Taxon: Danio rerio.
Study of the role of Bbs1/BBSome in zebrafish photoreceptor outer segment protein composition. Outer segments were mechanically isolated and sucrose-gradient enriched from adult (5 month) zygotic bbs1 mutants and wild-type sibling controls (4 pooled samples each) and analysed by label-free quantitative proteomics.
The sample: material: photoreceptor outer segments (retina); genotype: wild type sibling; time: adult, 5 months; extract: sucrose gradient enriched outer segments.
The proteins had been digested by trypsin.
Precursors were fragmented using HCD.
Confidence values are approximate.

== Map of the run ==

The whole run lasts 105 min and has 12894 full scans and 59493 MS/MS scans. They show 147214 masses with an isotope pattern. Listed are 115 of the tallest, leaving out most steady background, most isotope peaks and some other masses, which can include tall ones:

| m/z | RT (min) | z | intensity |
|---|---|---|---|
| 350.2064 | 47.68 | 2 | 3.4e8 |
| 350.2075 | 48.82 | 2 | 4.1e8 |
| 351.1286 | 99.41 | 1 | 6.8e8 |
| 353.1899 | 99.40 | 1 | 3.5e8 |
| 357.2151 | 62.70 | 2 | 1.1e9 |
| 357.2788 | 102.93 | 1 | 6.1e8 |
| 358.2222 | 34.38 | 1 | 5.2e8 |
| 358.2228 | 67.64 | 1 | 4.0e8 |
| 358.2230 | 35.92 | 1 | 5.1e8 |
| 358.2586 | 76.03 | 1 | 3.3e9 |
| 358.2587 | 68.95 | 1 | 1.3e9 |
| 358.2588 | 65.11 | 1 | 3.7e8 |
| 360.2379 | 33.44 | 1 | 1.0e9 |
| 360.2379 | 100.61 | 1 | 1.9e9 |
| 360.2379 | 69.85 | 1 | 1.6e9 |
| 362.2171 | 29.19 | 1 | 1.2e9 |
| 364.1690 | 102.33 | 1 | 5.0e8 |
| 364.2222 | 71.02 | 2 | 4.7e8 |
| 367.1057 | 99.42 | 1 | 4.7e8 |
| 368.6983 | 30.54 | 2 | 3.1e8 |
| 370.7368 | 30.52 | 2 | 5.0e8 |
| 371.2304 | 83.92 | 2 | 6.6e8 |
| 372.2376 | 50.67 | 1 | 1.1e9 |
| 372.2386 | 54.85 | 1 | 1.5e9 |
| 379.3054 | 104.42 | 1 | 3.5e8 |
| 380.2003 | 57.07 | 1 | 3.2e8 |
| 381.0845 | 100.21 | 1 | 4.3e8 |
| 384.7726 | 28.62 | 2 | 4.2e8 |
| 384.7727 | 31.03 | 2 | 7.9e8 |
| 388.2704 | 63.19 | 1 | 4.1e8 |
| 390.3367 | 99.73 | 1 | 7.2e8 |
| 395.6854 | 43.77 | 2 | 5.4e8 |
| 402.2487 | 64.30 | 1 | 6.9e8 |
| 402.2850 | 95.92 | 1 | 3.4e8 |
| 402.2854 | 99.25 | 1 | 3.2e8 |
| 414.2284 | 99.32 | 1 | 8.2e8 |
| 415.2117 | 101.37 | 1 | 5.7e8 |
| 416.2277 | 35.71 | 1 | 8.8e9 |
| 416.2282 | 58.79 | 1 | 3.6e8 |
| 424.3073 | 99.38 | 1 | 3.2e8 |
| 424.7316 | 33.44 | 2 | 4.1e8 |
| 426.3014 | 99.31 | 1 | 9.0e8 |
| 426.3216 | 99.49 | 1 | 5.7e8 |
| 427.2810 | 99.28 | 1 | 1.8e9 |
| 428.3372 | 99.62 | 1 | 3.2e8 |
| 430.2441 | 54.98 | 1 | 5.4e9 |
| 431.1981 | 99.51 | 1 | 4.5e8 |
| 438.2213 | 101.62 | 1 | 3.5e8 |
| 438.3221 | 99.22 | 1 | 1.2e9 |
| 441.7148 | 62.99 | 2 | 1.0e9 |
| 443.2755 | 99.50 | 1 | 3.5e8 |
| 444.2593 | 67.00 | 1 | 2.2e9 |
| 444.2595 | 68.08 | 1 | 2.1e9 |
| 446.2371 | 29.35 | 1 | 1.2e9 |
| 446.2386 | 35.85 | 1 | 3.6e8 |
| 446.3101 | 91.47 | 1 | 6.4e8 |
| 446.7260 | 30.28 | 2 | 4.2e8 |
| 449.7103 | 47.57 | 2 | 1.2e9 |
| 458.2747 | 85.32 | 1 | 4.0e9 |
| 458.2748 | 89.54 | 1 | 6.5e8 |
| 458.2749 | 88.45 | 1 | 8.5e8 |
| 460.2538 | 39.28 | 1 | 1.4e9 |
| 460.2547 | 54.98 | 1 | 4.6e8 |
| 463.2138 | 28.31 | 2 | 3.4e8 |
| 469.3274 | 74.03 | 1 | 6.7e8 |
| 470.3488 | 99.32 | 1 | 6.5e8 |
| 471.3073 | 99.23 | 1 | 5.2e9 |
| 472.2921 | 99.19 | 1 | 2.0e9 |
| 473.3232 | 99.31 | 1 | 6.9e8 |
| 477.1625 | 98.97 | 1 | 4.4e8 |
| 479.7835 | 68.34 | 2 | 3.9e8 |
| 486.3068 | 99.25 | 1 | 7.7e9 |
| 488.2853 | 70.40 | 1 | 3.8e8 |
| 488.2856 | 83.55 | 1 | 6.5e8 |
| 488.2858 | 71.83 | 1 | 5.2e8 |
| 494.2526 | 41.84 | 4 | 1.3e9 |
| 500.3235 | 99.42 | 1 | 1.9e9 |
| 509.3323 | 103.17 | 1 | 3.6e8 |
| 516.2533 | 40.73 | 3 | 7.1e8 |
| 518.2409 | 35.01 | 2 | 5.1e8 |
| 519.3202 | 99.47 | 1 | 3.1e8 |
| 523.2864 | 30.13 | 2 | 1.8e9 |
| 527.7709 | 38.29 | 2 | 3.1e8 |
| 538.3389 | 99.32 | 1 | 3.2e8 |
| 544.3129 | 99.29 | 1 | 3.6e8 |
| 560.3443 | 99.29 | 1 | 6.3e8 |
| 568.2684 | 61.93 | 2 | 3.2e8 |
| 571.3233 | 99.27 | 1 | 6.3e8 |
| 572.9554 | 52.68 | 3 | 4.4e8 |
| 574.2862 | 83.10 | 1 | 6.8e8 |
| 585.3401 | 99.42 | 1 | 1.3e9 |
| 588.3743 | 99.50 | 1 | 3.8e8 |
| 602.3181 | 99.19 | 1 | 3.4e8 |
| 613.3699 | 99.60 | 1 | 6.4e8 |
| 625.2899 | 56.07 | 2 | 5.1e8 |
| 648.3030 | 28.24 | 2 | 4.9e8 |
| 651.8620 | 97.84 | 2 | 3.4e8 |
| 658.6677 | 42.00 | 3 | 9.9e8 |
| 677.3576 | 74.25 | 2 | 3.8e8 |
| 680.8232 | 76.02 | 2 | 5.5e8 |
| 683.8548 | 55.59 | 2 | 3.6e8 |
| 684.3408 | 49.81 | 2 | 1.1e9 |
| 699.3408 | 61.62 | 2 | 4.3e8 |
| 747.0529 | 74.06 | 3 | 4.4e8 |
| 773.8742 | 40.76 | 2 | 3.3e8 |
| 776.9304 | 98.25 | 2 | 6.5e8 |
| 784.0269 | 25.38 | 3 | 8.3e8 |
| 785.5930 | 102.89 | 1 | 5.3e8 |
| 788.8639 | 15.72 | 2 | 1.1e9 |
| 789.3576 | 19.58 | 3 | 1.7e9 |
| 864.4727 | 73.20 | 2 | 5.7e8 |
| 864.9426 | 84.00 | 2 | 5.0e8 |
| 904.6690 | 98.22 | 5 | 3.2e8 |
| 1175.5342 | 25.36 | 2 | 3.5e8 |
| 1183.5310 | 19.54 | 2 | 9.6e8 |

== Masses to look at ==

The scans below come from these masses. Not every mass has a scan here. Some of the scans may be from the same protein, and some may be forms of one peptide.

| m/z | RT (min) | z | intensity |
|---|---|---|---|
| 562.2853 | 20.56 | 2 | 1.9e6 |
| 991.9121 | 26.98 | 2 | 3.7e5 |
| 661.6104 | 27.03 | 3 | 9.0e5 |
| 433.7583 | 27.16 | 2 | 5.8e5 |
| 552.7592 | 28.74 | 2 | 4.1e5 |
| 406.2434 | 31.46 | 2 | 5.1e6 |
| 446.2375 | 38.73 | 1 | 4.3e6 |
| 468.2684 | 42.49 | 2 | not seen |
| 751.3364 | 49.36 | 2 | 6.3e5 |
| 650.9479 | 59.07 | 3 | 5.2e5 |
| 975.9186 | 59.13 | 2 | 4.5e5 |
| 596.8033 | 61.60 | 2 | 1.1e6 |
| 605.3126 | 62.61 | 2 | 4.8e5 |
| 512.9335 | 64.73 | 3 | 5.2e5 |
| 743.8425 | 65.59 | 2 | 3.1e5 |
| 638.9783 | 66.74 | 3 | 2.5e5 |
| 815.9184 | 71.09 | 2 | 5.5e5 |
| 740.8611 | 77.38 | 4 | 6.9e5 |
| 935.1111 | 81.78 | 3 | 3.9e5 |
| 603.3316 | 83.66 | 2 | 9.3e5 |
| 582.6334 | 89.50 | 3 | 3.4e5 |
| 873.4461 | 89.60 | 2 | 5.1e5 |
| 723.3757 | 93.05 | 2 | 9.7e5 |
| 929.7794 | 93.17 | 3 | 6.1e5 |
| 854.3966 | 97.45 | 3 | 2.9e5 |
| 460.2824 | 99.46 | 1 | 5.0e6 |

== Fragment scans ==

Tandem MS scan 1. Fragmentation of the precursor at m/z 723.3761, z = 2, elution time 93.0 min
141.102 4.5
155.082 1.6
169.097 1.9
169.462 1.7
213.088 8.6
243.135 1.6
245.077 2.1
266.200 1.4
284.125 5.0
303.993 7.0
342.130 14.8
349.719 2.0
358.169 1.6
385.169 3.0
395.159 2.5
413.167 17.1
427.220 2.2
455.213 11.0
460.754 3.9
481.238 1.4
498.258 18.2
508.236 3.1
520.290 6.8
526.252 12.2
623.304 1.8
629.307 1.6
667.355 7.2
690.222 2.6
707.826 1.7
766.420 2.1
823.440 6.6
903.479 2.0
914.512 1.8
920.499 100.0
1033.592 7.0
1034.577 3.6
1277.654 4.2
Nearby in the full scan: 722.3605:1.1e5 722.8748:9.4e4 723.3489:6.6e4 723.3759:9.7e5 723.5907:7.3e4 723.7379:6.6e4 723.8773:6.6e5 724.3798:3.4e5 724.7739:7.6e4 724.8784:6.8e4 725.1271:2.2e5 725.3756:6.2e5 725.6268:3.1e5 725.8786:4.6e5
Candidates: {"APDELPGVFPFTR": 0.99}
Source protein: Methylmalonyl-CoA mutase, mitochondrial (mmut, A5D6S3)
Fragment annotation: 920.499 y8 | 498.258 a5 | 413.167 b4 | 342.130 int PDE | 526.252 b5 | 455.213 int PDEL | 213.088 int PD | 667.355 y5 | 1033.592 y9 | 520.290 y4 | 823.440 y7 | 284.125 b3 | 141.102 a2 | 1277.654 y11 | 460.754 y8(2+) | 508.236 b5-H2O | 385.169 a4 | 395.159 b4-H2O | 245.077 int DE | 766.420 y6 | 903.479 y8-NH3 | 169.097 b2 | 623.304 b6 | 155.082 int PG | 243.135 int EL

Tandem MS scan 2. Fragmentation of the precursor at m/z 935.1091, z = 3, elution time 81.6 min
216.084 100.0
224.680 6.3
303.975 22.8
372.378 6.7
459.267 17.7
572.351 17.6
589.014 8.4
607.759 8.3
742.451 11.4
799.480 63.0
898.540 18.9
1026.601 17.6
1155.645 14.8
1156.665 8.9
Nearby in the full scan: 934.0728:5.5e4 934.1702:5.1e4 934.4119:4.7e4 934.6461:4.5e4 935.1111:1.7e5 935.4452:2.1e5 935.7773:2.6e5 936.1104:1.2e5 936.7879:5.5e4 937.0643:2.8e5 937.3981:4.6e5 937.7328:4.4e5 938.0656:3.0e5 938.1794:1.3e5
Candidates: {"VTDDARENEM[Oxidation]DENLEQVGGIIGNLR": 0.90}
Source protein: Synaptosomal-associated protein 25-A (snap25a, Q5TZ66)
Fragment annotation: 799.480 y8 | 898.540 y9 | 459.267 y4 | 572.351 y5 | 1026.601 y10 | 1155.645 y11 | 742.451 y7

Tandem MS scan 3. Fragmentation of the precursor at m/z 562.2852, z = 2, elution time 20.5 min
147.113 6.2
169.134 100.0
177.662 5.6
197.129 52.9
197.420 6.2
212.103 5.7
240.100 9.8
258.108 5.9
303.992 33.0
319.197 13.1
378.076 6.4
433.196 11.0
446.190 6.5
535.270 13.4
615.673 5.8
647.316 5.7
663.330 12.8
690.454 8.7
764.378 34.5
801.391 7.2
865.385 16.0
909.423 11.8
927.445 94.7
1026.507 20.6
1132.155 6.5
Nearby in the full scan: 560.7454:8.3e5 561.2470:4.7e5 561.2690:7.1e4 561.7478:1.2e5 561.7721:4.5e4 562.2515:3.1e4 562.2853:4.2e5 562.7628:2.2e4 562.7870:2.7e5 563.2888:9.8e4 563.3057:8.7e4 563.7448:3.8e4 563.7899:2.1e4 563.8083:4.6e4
Candidates: {"PVYTQTDTAK": 0.99}
Source protein: Methylmalonyl-CoA mutase, mitochondrial (mmut, A5D6S3)
Fragment annotation: 169.134 a2 | 927.445 y8 | 197.129 b2 | 764.378 y7 | 1026.507 y9 | 535.270 y5 | 319.197 y3 | 663.330 y6 | 909.423 y8-H2O | 446.190 int TQTD | 147.113 y1

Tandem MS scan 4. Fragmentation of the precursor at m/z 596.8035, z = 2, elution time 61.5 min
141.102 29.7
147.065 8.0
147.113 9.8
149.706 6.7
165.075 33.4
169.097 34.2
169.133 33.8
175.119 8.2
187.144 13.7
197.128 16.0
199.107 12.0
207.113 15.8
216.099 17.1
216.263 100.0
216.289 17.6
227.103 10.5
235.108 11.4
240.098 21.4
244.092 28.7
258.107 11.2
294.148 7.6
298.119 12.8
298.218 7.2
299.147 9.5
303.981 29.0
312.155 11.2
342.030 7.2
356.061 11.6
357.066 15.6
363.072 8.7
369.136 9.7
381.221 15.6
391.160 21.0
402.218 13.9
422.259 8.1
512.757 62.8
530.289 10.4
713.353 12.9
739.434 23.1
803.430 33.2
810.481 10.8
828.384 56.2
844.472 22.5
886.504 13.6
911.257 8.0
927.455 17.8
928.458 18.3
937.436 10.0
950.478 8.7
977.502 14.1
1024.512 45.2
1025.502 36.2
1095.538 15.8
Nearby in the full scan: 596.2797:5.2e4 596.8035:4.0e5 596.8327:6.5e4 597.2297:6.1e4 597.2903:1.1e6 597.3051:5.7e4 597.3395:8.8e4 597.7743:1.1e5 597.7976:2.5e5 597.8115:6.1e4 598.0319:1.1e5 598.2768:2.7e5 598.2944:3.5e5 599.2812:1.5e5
Candidates: {"PAPVDFNASFK": 0.99}
Source protein: Sulfurtransferase (mpst, A4QP04)
Fragment annotation: 512.757 y9(2+) | 828.384 y7 | 1024.512 y9 | 169.097 b2 | 141.102 a2 | 928.458 y8+i | 927.455 y8 | 1095.538 y10 | 713.353 y6 | 312.155 int PVD | 147.113 y1

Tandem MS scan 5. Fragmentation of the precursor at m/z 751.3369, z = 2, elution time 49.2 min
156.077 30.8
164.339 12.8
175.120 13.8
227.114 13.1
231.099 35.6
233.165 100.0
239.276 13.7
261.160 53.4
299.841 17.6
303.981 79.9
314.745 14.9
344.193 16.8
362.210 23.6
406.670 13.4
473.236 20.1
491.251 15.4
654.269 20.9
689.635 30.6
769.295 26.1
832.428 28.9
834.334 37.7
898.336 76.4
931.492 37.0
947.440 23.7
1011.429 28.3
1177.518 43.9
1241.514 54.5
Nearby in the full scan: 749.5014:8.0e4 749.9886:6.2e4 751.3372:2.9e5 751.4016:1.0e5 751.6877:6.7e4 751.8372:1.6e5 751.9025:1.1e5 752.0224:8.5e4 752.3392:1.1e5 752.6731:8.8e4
Candidates: {"FITEIEDM[Oxidation]GGM[Oxidation]AR": 0.99}
Source protein: Methylmalonyl-CoA mutase, mitochondrial (mmut, A5D6S3)
Fragment annotation: 233.165 a2 | 898.336 y8 | 1241.514 y11 | 261.160 b2 | 1177.518 y11-CH4SO | 231.099 int TE | 1011.429 y9 | 769.295 y7 | 362.210 b3 | 654.269 y6 | 473.236 b4-H2O | 344.193 b3-H2O | 491.251 b4 | 175.120 y1

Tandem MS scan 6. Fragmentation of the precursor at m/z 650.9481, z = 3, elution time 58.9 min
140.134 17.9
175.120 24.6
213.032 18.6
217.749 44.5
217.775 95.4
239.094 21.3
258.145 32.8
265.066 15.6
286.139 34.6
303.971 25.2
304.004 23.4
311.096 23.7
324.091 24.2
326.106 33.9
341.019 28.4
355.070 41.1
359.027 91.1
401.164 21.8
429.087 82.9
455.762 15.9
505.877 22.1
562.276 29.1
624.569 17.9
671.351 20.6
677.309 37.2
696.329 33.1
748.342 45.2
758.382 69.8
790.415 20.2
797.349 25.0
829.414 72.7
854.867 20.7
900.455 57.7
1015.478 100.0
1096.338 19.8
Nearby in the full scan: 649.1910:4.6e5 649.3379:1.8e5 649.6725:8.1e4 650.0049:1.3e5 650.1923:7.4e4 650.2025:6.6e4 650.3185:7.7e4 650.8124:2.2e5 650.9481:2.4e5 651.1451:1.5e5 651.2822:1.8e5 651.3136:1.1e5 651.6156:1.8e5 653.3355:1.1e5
Candidates: {"[Acetyl]-AEDSDMRNELADMQQR": 0.90}
Source protein: Synaptosomal-associated protein 25-A (snap25a, Q5TZ66)
Fragment annotation: 748.342 y6 | 677.309 y5 | 696.329 y11(2+) | 562.276 y4 | 797.349 y13(2+) | 175.120 y1 | 854.867 y14(2+)

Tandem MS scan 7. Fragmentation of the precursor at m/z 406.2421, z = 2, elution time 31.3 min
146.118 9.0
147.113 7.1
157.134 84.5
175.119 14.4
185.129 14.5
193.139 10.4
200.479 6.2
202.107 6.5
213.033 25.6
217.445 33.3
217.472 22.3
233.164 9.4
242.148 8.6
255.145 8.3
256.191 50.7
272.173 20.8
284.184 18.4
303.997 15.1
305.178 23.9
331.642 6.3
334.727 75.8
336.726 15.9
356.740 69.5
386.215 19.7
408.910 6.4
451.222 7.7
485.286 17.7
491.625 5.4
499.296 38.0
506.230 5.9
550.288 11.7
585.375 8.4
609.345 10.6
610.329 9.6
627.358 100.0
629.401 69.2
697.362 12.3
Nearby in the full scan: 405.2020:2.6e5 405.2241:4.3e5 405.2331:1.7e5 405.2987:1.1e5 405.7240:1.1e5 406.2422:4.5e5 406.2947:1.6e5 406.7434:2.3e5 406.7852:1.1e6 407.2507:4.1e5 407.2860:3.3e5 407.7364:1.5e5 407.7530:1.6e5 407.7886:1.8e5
Candidates: {"AIQLNPR": 0.95}
Source protein: Regulator of microtubule dynamics protein 1 (rmdn1, A7MBU4)
Fragment annotation: 627.358 y5 | 157.134 a2 | 499.296 y4 | 272.173 y2 | 386.215 y3 | 185.129 b2 | 175.119 y1 | 610.329 y5-NH3 | 255.145 y2-NH3

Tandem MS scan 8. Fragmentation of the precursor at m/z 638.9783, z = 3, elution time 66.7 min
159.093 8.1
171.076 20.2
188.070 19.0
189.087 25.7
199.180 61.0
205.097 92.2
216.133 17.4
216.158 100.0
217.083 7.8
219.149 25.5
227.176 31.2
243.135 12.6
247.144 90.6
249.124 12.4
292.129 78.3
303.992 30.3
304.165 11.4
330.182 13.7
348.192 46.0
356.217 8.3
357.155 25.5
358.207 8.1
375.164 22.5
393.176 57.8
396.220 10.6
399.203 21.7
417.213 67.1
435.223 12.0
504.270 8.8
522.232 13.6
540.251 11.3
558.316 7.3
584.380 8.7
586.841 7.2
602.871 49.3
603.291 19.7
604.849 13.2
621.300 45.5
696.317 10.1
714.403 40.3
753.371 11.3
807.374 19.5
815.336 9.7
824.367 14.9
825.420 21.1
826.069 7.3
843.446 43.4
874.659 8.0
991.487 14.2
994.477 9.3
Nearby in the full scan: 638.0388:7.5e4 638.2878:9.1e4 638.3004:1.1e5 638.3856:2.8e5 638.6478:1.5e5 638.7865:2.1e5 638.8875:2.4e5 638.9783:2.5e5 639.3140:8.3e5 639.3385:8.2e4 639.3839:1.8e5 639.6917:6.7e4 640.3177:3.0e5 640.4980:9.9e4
Candidates: {"VHGDVGMAGVAIDTVEDTK as its M+1 isotope": 0.30}
Source protein: Methylmalonyl-CoA mutase, mitochondrial (mmut, A5D6S3), if the peptide is right
Fragment annotation: 205.097 b4(2+) | 807.374 y7 | 824.367 b9 | 991.487 y9 | 753.371 y15(2+) | 696.317 b7 | 994.477 b11

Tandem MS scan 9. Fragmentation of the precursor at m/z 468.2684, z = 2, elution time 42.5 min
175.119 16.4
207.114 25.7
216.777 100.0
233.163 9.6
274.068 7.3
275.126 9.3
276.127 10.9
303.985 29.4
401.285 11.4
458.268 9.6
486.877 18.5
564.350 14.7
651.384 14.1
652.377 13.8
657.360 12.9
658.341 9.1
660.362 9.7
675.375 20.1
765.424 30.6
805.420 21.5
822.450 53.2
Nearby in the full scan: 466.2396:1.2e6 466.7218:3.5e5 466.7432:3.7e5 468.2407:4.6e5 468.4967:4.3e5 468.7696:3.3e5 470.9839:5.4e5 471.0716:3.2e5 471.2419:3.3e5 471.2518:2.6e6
Candidates: {"IGNSYIIR": 0.99}
Source protein: Regulator of microtubule dynamics protein 1 (rmdn1, A7MBU4)
Fragment annotation: 822.450 y7 | 765.424 y6 | 805.420 y7-NH3 | 175.119 y1 | 564.350 y4 | 651.384 y5 | 401.285 y3

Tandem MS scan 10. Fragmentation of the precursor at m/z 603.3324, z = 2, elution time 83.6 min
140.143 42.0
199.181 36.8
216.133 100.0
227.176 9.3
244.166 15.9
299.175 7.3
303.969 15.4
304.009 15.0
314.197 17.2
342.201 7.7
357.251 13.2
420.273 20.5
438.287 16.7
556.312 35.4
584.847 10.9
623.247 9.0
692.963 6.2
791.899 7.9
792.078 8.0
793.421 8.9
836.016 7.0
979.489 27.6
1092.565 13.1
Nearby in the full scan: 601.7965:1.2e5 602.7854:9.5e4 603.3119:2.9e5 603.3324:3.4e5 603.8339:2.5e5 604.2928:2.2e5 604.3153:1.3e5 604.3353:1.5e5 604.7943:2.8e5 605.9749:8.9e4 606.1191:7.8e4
Candidates: {"ILDASWYLPK": 0.99}
Source protein: Sulfurtransferase (mpst, A4QP04)
Fragment annotation: 199.181 a2 | 979.489 y8 | 244.166 y2 | 357.251 y3 | 1092.565 y9 | 227.176 b2 | 793.421 y6 | 342.201 b3

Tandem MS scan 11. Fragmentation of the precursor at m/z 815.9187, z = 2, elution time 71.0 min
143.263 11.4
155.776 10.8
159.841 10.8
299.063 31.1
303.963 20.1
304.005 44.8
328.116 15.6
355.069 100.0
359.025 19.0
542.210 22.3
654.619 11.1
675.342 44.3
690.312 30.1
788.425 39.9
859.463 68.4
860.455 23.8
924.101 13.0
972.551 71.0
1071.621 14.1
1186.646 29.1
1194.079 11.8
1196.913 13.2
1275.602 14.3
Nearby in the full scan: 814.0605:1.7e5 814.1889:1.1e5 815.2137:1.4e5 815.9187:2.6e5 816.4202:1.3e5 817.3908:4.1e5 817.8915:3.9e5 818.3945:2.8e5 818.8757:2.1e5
Candidates: {"EESVDVLAIDNTAVR": 0.90}
Source protein: Methylmalonyl-CoA mutase, mitochondrial (mmut, A5D6S3)
Fragment annotation: 972.551 y9 | 859.463 y8 | 675.342 y6 | 788.425 y7 | 1186.646 y11 | 542.210 b5-H2O | 328.116 b3-H2O | 1071.621 y10

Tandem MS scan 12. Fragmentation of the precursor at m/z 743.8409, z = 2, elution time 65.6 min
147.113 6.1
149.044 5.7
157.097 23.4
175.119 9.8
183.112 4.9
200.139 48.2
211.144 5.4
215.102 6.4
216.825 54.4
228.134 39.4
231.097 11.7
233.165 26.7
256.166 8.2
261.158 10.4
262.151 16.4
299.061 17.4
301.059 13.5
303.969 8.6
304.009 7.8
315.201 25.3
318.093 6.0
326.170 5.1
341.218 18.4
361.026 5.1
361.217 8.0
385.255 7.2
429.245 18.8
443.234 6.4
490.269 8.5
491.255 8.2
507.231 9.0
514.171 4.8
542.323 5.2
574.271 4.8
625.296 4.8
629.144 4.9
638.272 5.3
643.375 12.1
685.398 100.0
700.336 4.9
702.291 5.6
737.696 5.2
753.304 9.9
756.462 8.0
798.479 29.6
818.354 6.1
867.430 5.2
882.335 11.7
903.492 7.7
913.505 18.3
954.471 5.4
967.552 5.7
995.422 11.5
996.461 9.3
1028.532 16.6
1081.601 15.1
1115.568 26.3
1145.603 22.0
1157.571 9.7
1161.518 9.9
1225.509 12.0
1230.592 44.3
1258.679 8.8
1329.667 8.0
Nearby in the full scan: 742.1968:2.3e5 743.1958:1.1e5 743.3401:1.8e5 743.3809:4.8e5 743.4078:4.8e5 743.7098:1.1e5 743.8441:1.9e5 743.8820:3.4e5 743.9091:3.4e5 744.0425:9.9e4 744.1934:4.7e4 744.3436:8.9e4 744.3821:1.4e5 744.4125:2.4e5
Candidates: {"FITEIEDMGGM[Oxidation]AR as its M+1 isotope": 0.85}
Source protein: Methylmalonyl-CoA mutase, mitochondrial (mmut, A5D6S3)
Fragment annotation: 233.165 a2 | 1225.509 y11 | 882.335 y8 | 995.422 y9 | 261.158 b2 | 753.304 y7 | 1161.518 y11-CH4SO | 175.119 y1 | 507.231 y5 | 491.255 b4 | 443.234 y5-CH4SO | 638.272 y6 | 574.271 y6-CH4SO

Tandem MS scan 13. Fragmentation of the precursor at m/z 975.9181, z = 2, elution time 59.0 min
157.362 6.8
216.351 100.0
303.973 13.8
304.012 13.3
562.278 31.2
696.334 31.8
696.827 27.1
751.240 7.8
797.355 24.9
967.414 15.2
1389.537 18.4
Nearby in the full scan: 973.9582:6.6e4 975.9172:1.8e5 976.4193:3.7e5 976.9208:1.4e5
The same neutral mass as scan 6, in a different charge state and at about the same time. Shared peaks include scan 6's y4, y11(2+) and y13(2+).
Candidates: {"[Acetyl]-AEDSDMRNELADMQQR": 0.60}
Source protein: Synaptosomal-associated protein 25-A (snap25a, Q5TZ66), if the peptide is right
Fragment annotation: 696.334 y11(2+) | 562.278 y4 | 797.355 y13(2+) | 1389.537 b12 | 967.414 parent-NH3(2+)

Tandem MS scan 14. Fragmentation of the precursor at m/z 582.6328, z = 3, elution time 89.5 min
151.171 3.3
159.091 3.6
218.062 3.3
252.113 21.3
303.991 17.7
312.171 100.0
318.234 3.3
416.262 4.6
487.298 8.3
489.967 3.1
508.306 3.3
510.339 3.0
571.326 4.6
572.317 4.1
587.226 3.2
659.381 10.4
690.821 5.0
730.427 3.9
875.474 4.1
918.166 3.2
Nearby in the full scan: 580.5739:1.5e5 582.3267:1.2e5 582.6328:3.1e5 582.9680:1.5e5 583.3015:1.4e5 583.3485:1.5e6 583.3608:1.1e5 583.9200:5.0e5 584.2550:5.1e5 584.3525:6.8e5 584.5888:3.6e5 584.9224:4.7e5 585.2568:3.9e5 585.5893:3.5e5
Candidates: {"LTYEAFQYATAALQR": 0.90}
Source protein: Regulator of microtubule dynamics protein 1 (rmdn1, A7MBU4)
Fragment annotation: 659.381 y6 | 487.298 y4 | 416.262 y3 | 875.474 y8-H2O | 730.427 y7

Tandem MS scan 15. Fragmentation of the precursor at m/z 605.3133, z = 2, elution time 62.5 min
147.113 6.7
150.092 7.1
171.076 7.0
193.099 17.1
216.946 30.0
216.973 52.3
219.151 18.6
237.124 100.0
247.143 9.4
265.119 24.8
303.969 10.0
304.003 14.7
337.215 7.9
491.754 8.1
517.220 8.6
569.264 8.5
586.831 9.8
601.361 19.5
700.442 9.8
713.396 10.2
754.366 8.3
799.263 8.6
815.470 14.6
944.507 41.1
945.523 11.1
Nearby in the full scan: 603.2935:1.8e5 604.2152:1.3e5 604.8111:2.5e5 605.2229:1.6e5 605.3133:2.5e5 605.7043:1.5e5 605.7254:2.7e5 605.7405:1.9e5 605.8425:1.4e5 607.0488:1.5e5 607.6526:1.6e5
Candidates: {"TYEDVLNNIK as its M+1 isotope": 0.99}
Source protein: Sulfurtransferase (mpst, A4QP04)
Fragment annotation: 237.124 a2 | 944.507 y8 | 265.119 b2 | 601.361 y5 | 815.470 y7 | 700.442 y6 | 147.113 y1

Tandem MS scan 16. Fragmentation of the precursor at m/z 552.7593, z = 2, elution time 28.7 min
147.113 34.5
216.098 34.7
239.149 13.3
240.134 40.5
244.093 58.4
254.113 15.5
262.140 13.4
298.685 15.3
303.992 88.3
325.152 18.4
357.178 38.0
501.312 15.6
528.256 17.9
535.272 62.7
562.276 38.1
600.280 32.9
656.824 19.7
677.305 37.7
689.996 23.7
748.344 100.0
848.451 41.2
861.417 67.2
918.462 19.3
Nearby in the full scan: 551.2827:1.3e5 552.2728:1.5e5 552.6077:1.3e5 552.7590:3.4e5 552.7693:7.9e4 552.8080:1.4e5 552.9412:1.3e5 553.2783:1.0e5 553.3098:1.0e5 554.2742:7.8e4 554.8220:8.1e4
Relative to scan 6, this peptide measures about 846.32 Da lighter. Recurring here: that scan's y4, y5 and y6.
Candidates: {"NELADMQQR": 0.99}
Source protein: Synaptosomal-associated protein 25-A (snap25a, Q5TZ66)
Fragment annotation: 748.344 y6 | 861.417 y7 | 244.093 b2 | 562.276 y4 | 357.178 b3 | 677.305 y5 | 216.098 a2

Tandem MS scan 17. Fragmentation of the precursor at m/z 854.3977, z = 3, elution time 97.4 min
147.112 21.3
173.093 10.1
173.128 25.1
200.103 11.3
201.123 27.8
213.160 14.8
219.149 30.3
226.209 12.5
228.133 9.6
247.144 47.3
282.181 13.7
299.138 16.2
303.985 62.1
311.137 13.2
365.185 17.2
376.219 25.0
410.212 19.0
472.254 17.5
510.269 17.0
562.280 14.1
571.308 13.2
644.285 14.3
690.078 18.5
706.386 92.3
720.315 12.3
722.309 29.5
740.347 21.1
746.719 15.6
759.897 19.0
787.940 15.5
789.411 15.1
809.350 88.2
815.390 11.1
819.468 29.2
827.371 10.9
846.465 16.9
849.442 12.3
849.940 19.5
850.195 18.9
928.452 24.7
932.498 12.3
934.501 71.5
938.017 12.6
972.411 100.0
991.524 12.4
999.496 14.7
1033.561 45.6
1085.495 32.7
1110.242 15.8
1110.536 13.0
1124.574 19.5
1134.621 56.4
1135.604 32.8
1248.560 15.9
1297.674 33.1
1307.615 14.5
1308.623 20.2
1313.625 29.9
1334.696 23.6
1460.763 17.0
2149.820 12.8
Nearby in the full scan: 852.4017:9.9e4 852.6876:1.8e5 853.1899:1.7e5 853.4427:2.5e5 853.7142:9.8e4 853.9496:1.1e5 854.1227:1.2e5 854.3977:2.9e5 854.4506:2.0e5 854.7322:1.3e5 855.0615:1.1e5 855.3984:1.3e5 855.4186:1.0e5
Candidates: {"LNSAEEILEQADYLYSC[Carbamidomethyl]GETQK": 0.99}
Source protein: Regulator of microtubule dynamics protein 1 (rmdn1, A7MBU4)
Fragment annotation: 972.411 y8 | 809.350 y7 | 1085.495 y9 | 1313.625 b12 | 722.309 y6 | 376.219 y3 | 147.112 y1 | 740.347 b7-NH3 | 1248.560 y10 | 999.496 b9 | 644.285 b6 | 562.280 y5 | 1110.536 b10-NH3 | 228.133 b2

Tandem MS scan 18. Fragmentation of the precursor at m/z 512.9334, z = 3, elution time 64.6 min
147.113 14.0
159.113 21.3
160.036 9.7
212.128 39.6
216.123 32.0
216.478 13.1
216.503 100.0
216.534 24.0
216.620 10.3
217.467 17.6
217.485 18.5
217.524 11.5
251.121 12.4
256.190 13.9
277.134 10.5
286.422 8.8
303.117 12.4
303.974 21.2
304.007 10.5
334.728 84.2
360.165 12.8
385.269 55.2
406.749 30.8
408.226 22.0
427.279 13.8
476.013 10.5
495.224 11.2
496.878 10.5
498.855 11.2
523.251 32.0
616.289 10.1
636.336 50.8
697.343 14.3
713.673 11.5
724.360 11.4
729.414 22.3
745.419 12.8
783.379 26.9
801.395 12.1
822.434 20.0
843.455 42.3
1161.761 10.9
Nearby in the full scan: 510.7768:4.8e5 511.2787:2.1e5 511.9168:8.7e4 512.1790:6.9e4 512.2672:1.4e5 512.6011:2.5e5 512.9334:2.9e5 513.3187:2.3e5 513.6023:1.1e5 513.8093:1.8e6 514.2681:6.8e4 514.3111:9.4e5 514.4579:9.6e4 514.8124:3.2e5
Candidates: {"VFGHSSVSVLDGGFK as its M+1 isotope": 0.90}
Source protein: Sulfurtransferase (mpst, A4QP04)
Fragment annotation: 636.336 y6 | 523.251 y5 | 783.379 b8-H2O | 408.226 y4 | 822.434 y8 | 147.113 y1 | 801.395 b8

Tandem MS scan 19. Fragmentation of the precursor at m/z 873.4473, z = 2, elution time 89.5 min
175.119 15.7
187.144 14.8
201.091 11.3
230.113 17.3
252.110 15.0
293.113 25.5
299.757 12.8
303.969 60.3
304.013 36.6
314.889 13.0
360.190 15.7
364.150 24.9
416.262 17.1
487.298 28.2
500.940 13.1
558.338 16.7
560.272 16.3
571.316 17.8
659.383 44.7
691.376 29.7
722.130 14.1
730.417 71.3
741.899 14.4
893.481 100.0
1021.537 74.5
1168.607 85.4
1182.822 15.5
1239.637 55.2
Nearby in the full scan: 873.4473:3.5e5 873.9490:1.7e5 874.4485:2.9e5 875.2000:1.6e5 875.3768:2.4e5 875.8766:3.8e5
The same neutral mass as scan 14, at another charge and at about the same time. The peaks in common include scan 14's y3, y4, y6 and y7.
Candidates: {"LTYEAFQYATAALQR": 0.99}
Source protein: Regulator of microtubule dynamics protein 1 (rmdn1, A7MBU4)
Fragment annotation: 893.481 y8 | 1168.607 y10 | 1021.537 y9 | 730.417 y7 | 1239.637 y11 | 659.383 y6 | 487.298 y4 | 293.113 int YE | 364.150 int YEA | 416.262 y3 | 558.338 y5 | 560.272 b5-H2O | 360.190 b3-H2O | 175.119 y1 | 187.144 a2

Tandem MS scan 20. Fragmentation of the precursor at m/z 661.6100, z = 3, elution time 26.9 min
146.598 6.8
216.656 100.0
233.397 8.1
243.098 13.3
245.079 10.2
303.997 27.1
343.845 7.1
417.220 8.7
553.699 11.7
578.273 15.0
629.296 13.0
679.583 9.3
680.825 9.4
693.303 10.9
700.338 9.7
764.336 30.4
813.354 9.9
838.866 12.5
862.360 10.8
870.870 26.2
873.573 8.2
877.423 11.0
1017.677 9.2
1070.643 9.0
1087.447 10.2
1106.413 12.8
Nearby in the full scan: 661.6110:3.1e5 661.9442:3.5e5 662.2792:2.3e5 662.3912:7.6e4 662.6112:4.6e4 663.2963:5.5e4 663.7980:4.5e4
Candidates: {"[Acetyl]-AEDSDM[Oxidation]RNELADM[Oxidation]QQR": 0.90}
Source protein: Synaptosomal-associated protein 25-A (snap25a, Q5TZ66)
Fragment annotation: 764.336 y6 | 870.870 y14(2+) | 578.273 y4 | 243.098 b2 | 1106.413 b9 | 838.866 y14-CH4SO(2+) | 877.423 y7 | 693.303 y5 | 862.360 y14-NH3(2+) | 813.354 y13(2+) | 700.338 y6-CH4SO

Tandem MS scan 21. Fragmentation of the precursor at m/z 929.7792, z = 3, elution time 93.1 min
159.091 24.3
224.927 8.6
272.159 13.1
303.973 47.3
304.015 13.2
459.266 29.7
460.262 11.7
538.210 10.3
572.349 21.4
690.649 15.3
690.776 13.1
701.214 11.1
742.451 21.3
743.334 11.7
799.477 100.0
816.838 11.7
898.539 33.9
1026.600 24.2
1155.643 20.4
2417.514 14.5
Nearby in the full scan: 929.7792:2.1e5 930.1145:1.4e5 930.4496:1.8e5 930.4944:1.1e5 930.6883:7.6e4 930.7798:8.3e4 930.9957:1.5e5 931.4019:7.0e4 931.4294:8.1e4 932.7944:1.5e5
Relative to scan 2, this peptide measures about 15.99 Da lighter. The peaks in common include that scan's y4, y5, y7, y8, y9, y10 and y11.
Candidates: {"VTDDARENEMDENLEQVGGIIGNLR": 0.90}
Source protein: Synaptosomal-associated protein 25-A (snap25a, Q5TZ66)
Fragment annotation: 799.477 y8 | 898.539 y9 | 459.266 y4 | 1026.600 y10 | 572.349 y5 | 742.451 y7 | 1155.643 y11 | 816.838 b14(2+)

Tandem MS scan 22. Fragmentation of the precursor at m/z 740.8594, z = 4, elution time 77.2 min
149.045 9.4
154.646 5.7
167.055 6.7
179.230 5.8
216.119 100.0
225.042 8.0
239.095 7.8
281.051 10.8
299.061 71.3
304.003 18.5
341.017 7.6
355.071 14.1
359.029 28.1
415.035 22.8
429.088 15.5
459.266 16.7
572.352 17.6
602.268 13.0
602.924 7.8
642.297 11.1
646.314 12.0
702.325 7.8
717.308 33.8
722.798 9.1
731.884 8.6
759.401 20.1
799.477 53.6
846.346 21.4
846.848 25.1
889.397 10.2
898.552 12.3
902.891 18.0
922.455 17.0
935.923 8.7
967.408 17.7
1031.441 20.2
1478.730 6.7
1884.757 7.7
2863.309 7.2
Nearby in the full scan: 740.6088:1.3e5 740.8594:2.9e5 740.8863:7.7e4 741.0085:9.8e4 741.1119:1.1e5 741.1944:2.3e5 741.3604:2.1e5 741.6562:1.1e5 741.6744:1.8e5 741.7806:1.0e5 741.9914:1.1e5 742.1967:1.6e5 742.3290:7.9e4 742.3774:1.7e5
Candidates: {"RVTDDARENEM[Oxidation]DENLEQVGGIIGNLR as its M+1 isotope": 0.90}
Source protein: Synaptosomal-associated protein 25-A (snap25a, Q5TZ66)
Fragment annotation: 799.477 y8 | 846.848 b14(2+)+i | 846.346 b14(2+) | 1031.441 b17(2+) | 902.891 b15(2+) | 967.408 b16(2+) | 572.352 y5 | 459.266 y4 | 602.268 b15(3+) | 898.552 y9

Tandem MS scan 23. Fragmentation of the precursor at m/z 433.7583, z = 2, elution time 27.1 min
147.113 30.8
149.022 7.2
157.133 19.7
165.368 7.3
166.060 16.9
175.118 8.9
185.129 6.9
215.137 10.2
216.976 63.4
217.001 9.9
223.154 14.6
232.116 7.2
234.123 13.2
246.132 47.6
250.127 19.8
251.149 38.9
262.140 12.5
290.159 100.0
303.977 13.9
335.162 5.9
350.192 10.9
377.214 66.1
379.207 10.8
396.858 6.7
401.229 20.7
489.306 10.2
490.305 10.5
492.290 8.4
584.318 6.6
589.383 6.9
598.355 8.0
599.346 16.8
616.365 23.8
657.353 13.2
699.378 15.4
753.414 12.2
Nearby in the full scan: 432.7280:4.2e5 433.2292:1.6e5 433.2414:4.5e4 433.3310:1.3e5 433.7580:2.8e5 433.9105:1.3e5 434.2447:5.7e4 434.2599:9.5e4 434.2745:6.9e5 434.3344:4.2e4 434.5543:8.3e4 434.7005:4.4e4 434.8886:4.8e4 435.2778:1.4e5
Candidates: {"LHQLLDK": 0.99}
Source protein: Regulator of microtubule dynamics protein 1 (rmdn1, A7MBU4)
Fragment annotation: 377.214 y6(2+) | 251.149 b2 | 147.113 y1 | 616.365 y5 | 599.346 y5-NH3 | 223.154 a2 | 262.140 y2 | 753.414 y6 | 379.207 b3 | 492.290 b4 | 598.355 y5-H2O

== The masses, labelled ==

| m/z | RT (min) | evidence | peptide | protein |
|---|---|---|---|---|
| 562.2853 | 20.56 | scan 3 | PVYTQTDTAK | mmut |
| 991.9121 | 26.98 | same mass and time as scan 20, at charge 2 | [Acetyl]-AEDSDM[Oxidation]RNELADM[Oxidation]QQR | snap25a |
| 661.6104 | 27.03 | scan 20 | [Acetyl]-AEDSDM[Oxidation]RNELADM[Oxidation]QQR | snap25a |
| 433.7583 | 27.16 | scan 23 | LHQLLDK | rmdn1 |
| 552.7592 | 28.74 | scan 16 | NELADMQQR | snap25a |
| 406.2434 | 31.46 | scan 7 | AIQLNPR | rmdn1 |
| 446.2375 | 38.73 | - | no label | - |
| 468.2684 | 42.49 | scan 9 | IGNSYIIR | rmdn1 |
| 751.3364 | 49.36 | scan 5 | FITEIEDM[Oxidation]GGM[Oxidation]AR | mmut |
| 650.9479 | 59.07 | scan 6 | [Acetyl]-AEDSDMRNELADMQQR | snap25a |
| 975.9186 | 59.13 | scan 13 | [Acetyl]-AEDSDMRNELADMQQR (uncertain) | snap25a, if the peptide is right |
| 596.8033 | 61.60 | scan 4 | PAPVDFNASFK | mpst |
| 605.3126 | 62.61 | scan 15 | TYEDVLNNIK as its M+1 isotope | mpst |
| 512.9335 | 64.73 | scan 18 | VFGHSSVSVLDGGFK as its M+1 isotope | mpst |
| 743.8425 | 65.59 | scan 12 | FITEIEDMGGM[Oxidation]AR as its M+1 isotope | mmut |
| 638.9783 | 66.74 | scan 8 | VHGDVGMAGVAIDTVEDTK as its M+1 isotope (only a guess) | mmut, if the peptide is right |
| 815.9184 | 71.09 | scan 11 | EESVDVLAIDNTAVR | mmut |
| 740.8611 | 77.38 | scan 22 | RVTDDARENEM[Oxidation]DENLEQVGGIIGNLR as its M+1 isotope | snap25a |
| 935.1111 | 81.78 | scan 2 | VTDDARENEM[Oxidation]DENLEQVGGIIGNLR | snap25a |
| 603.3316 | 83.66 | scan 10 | ILDASWYLPK | mpst |
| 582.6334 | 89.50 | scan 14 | LTYEAFQYATAALQR | rmdn1 |
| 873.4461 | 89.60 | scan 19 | LTYEAFQYATAALQR | rmdn1 |
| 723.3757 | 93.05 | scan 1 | APDELPGVFPFTR | mmut |
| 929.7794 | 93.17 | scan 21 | VTDDARENEMDENLEQVGGIIGNLR | snap25a |
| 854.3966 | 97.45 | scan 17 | LNSAEEILEQADYLYSC[Carbamidomethyl]GETQK | rmdn1 |
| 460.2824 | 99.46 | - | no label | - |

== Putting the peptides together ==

- Scans 1, 3, 5, 11 and 12: 4 peptides of Methylmalonyl-CoA mutase, mitochondrial (mmut, A5D6S3). These scans cover residues 78-100, 452-464 and 504-518 of its 757 residues. Scan 8 may belong here too.
- Scans 2, 6, 16, 20, 21 and 22: 4 peptides of Synaptosomal-associated protein 25-A (snap25a, Q5TZ66). These scans cover residues 2-17 and 134-159 of its 204 residues. Scan 13 may belong here too.
- Scans 4, 10, 15 and 18: 4 peptides of Sulfurtransferase (mpst, A4QP04). These scans cover residues 29-38, 117-131, 147-157 and 163-172 of its 296 residues.
- Scans 7, 9, 14, 17, 19 and 23: 5 peptides of Regulator of microtubule dynamics protein 1 (rmdn1, A7MBU4). These scans cover residues 65-93, 125-139, 167-174 and 180-186 of its 295 residues.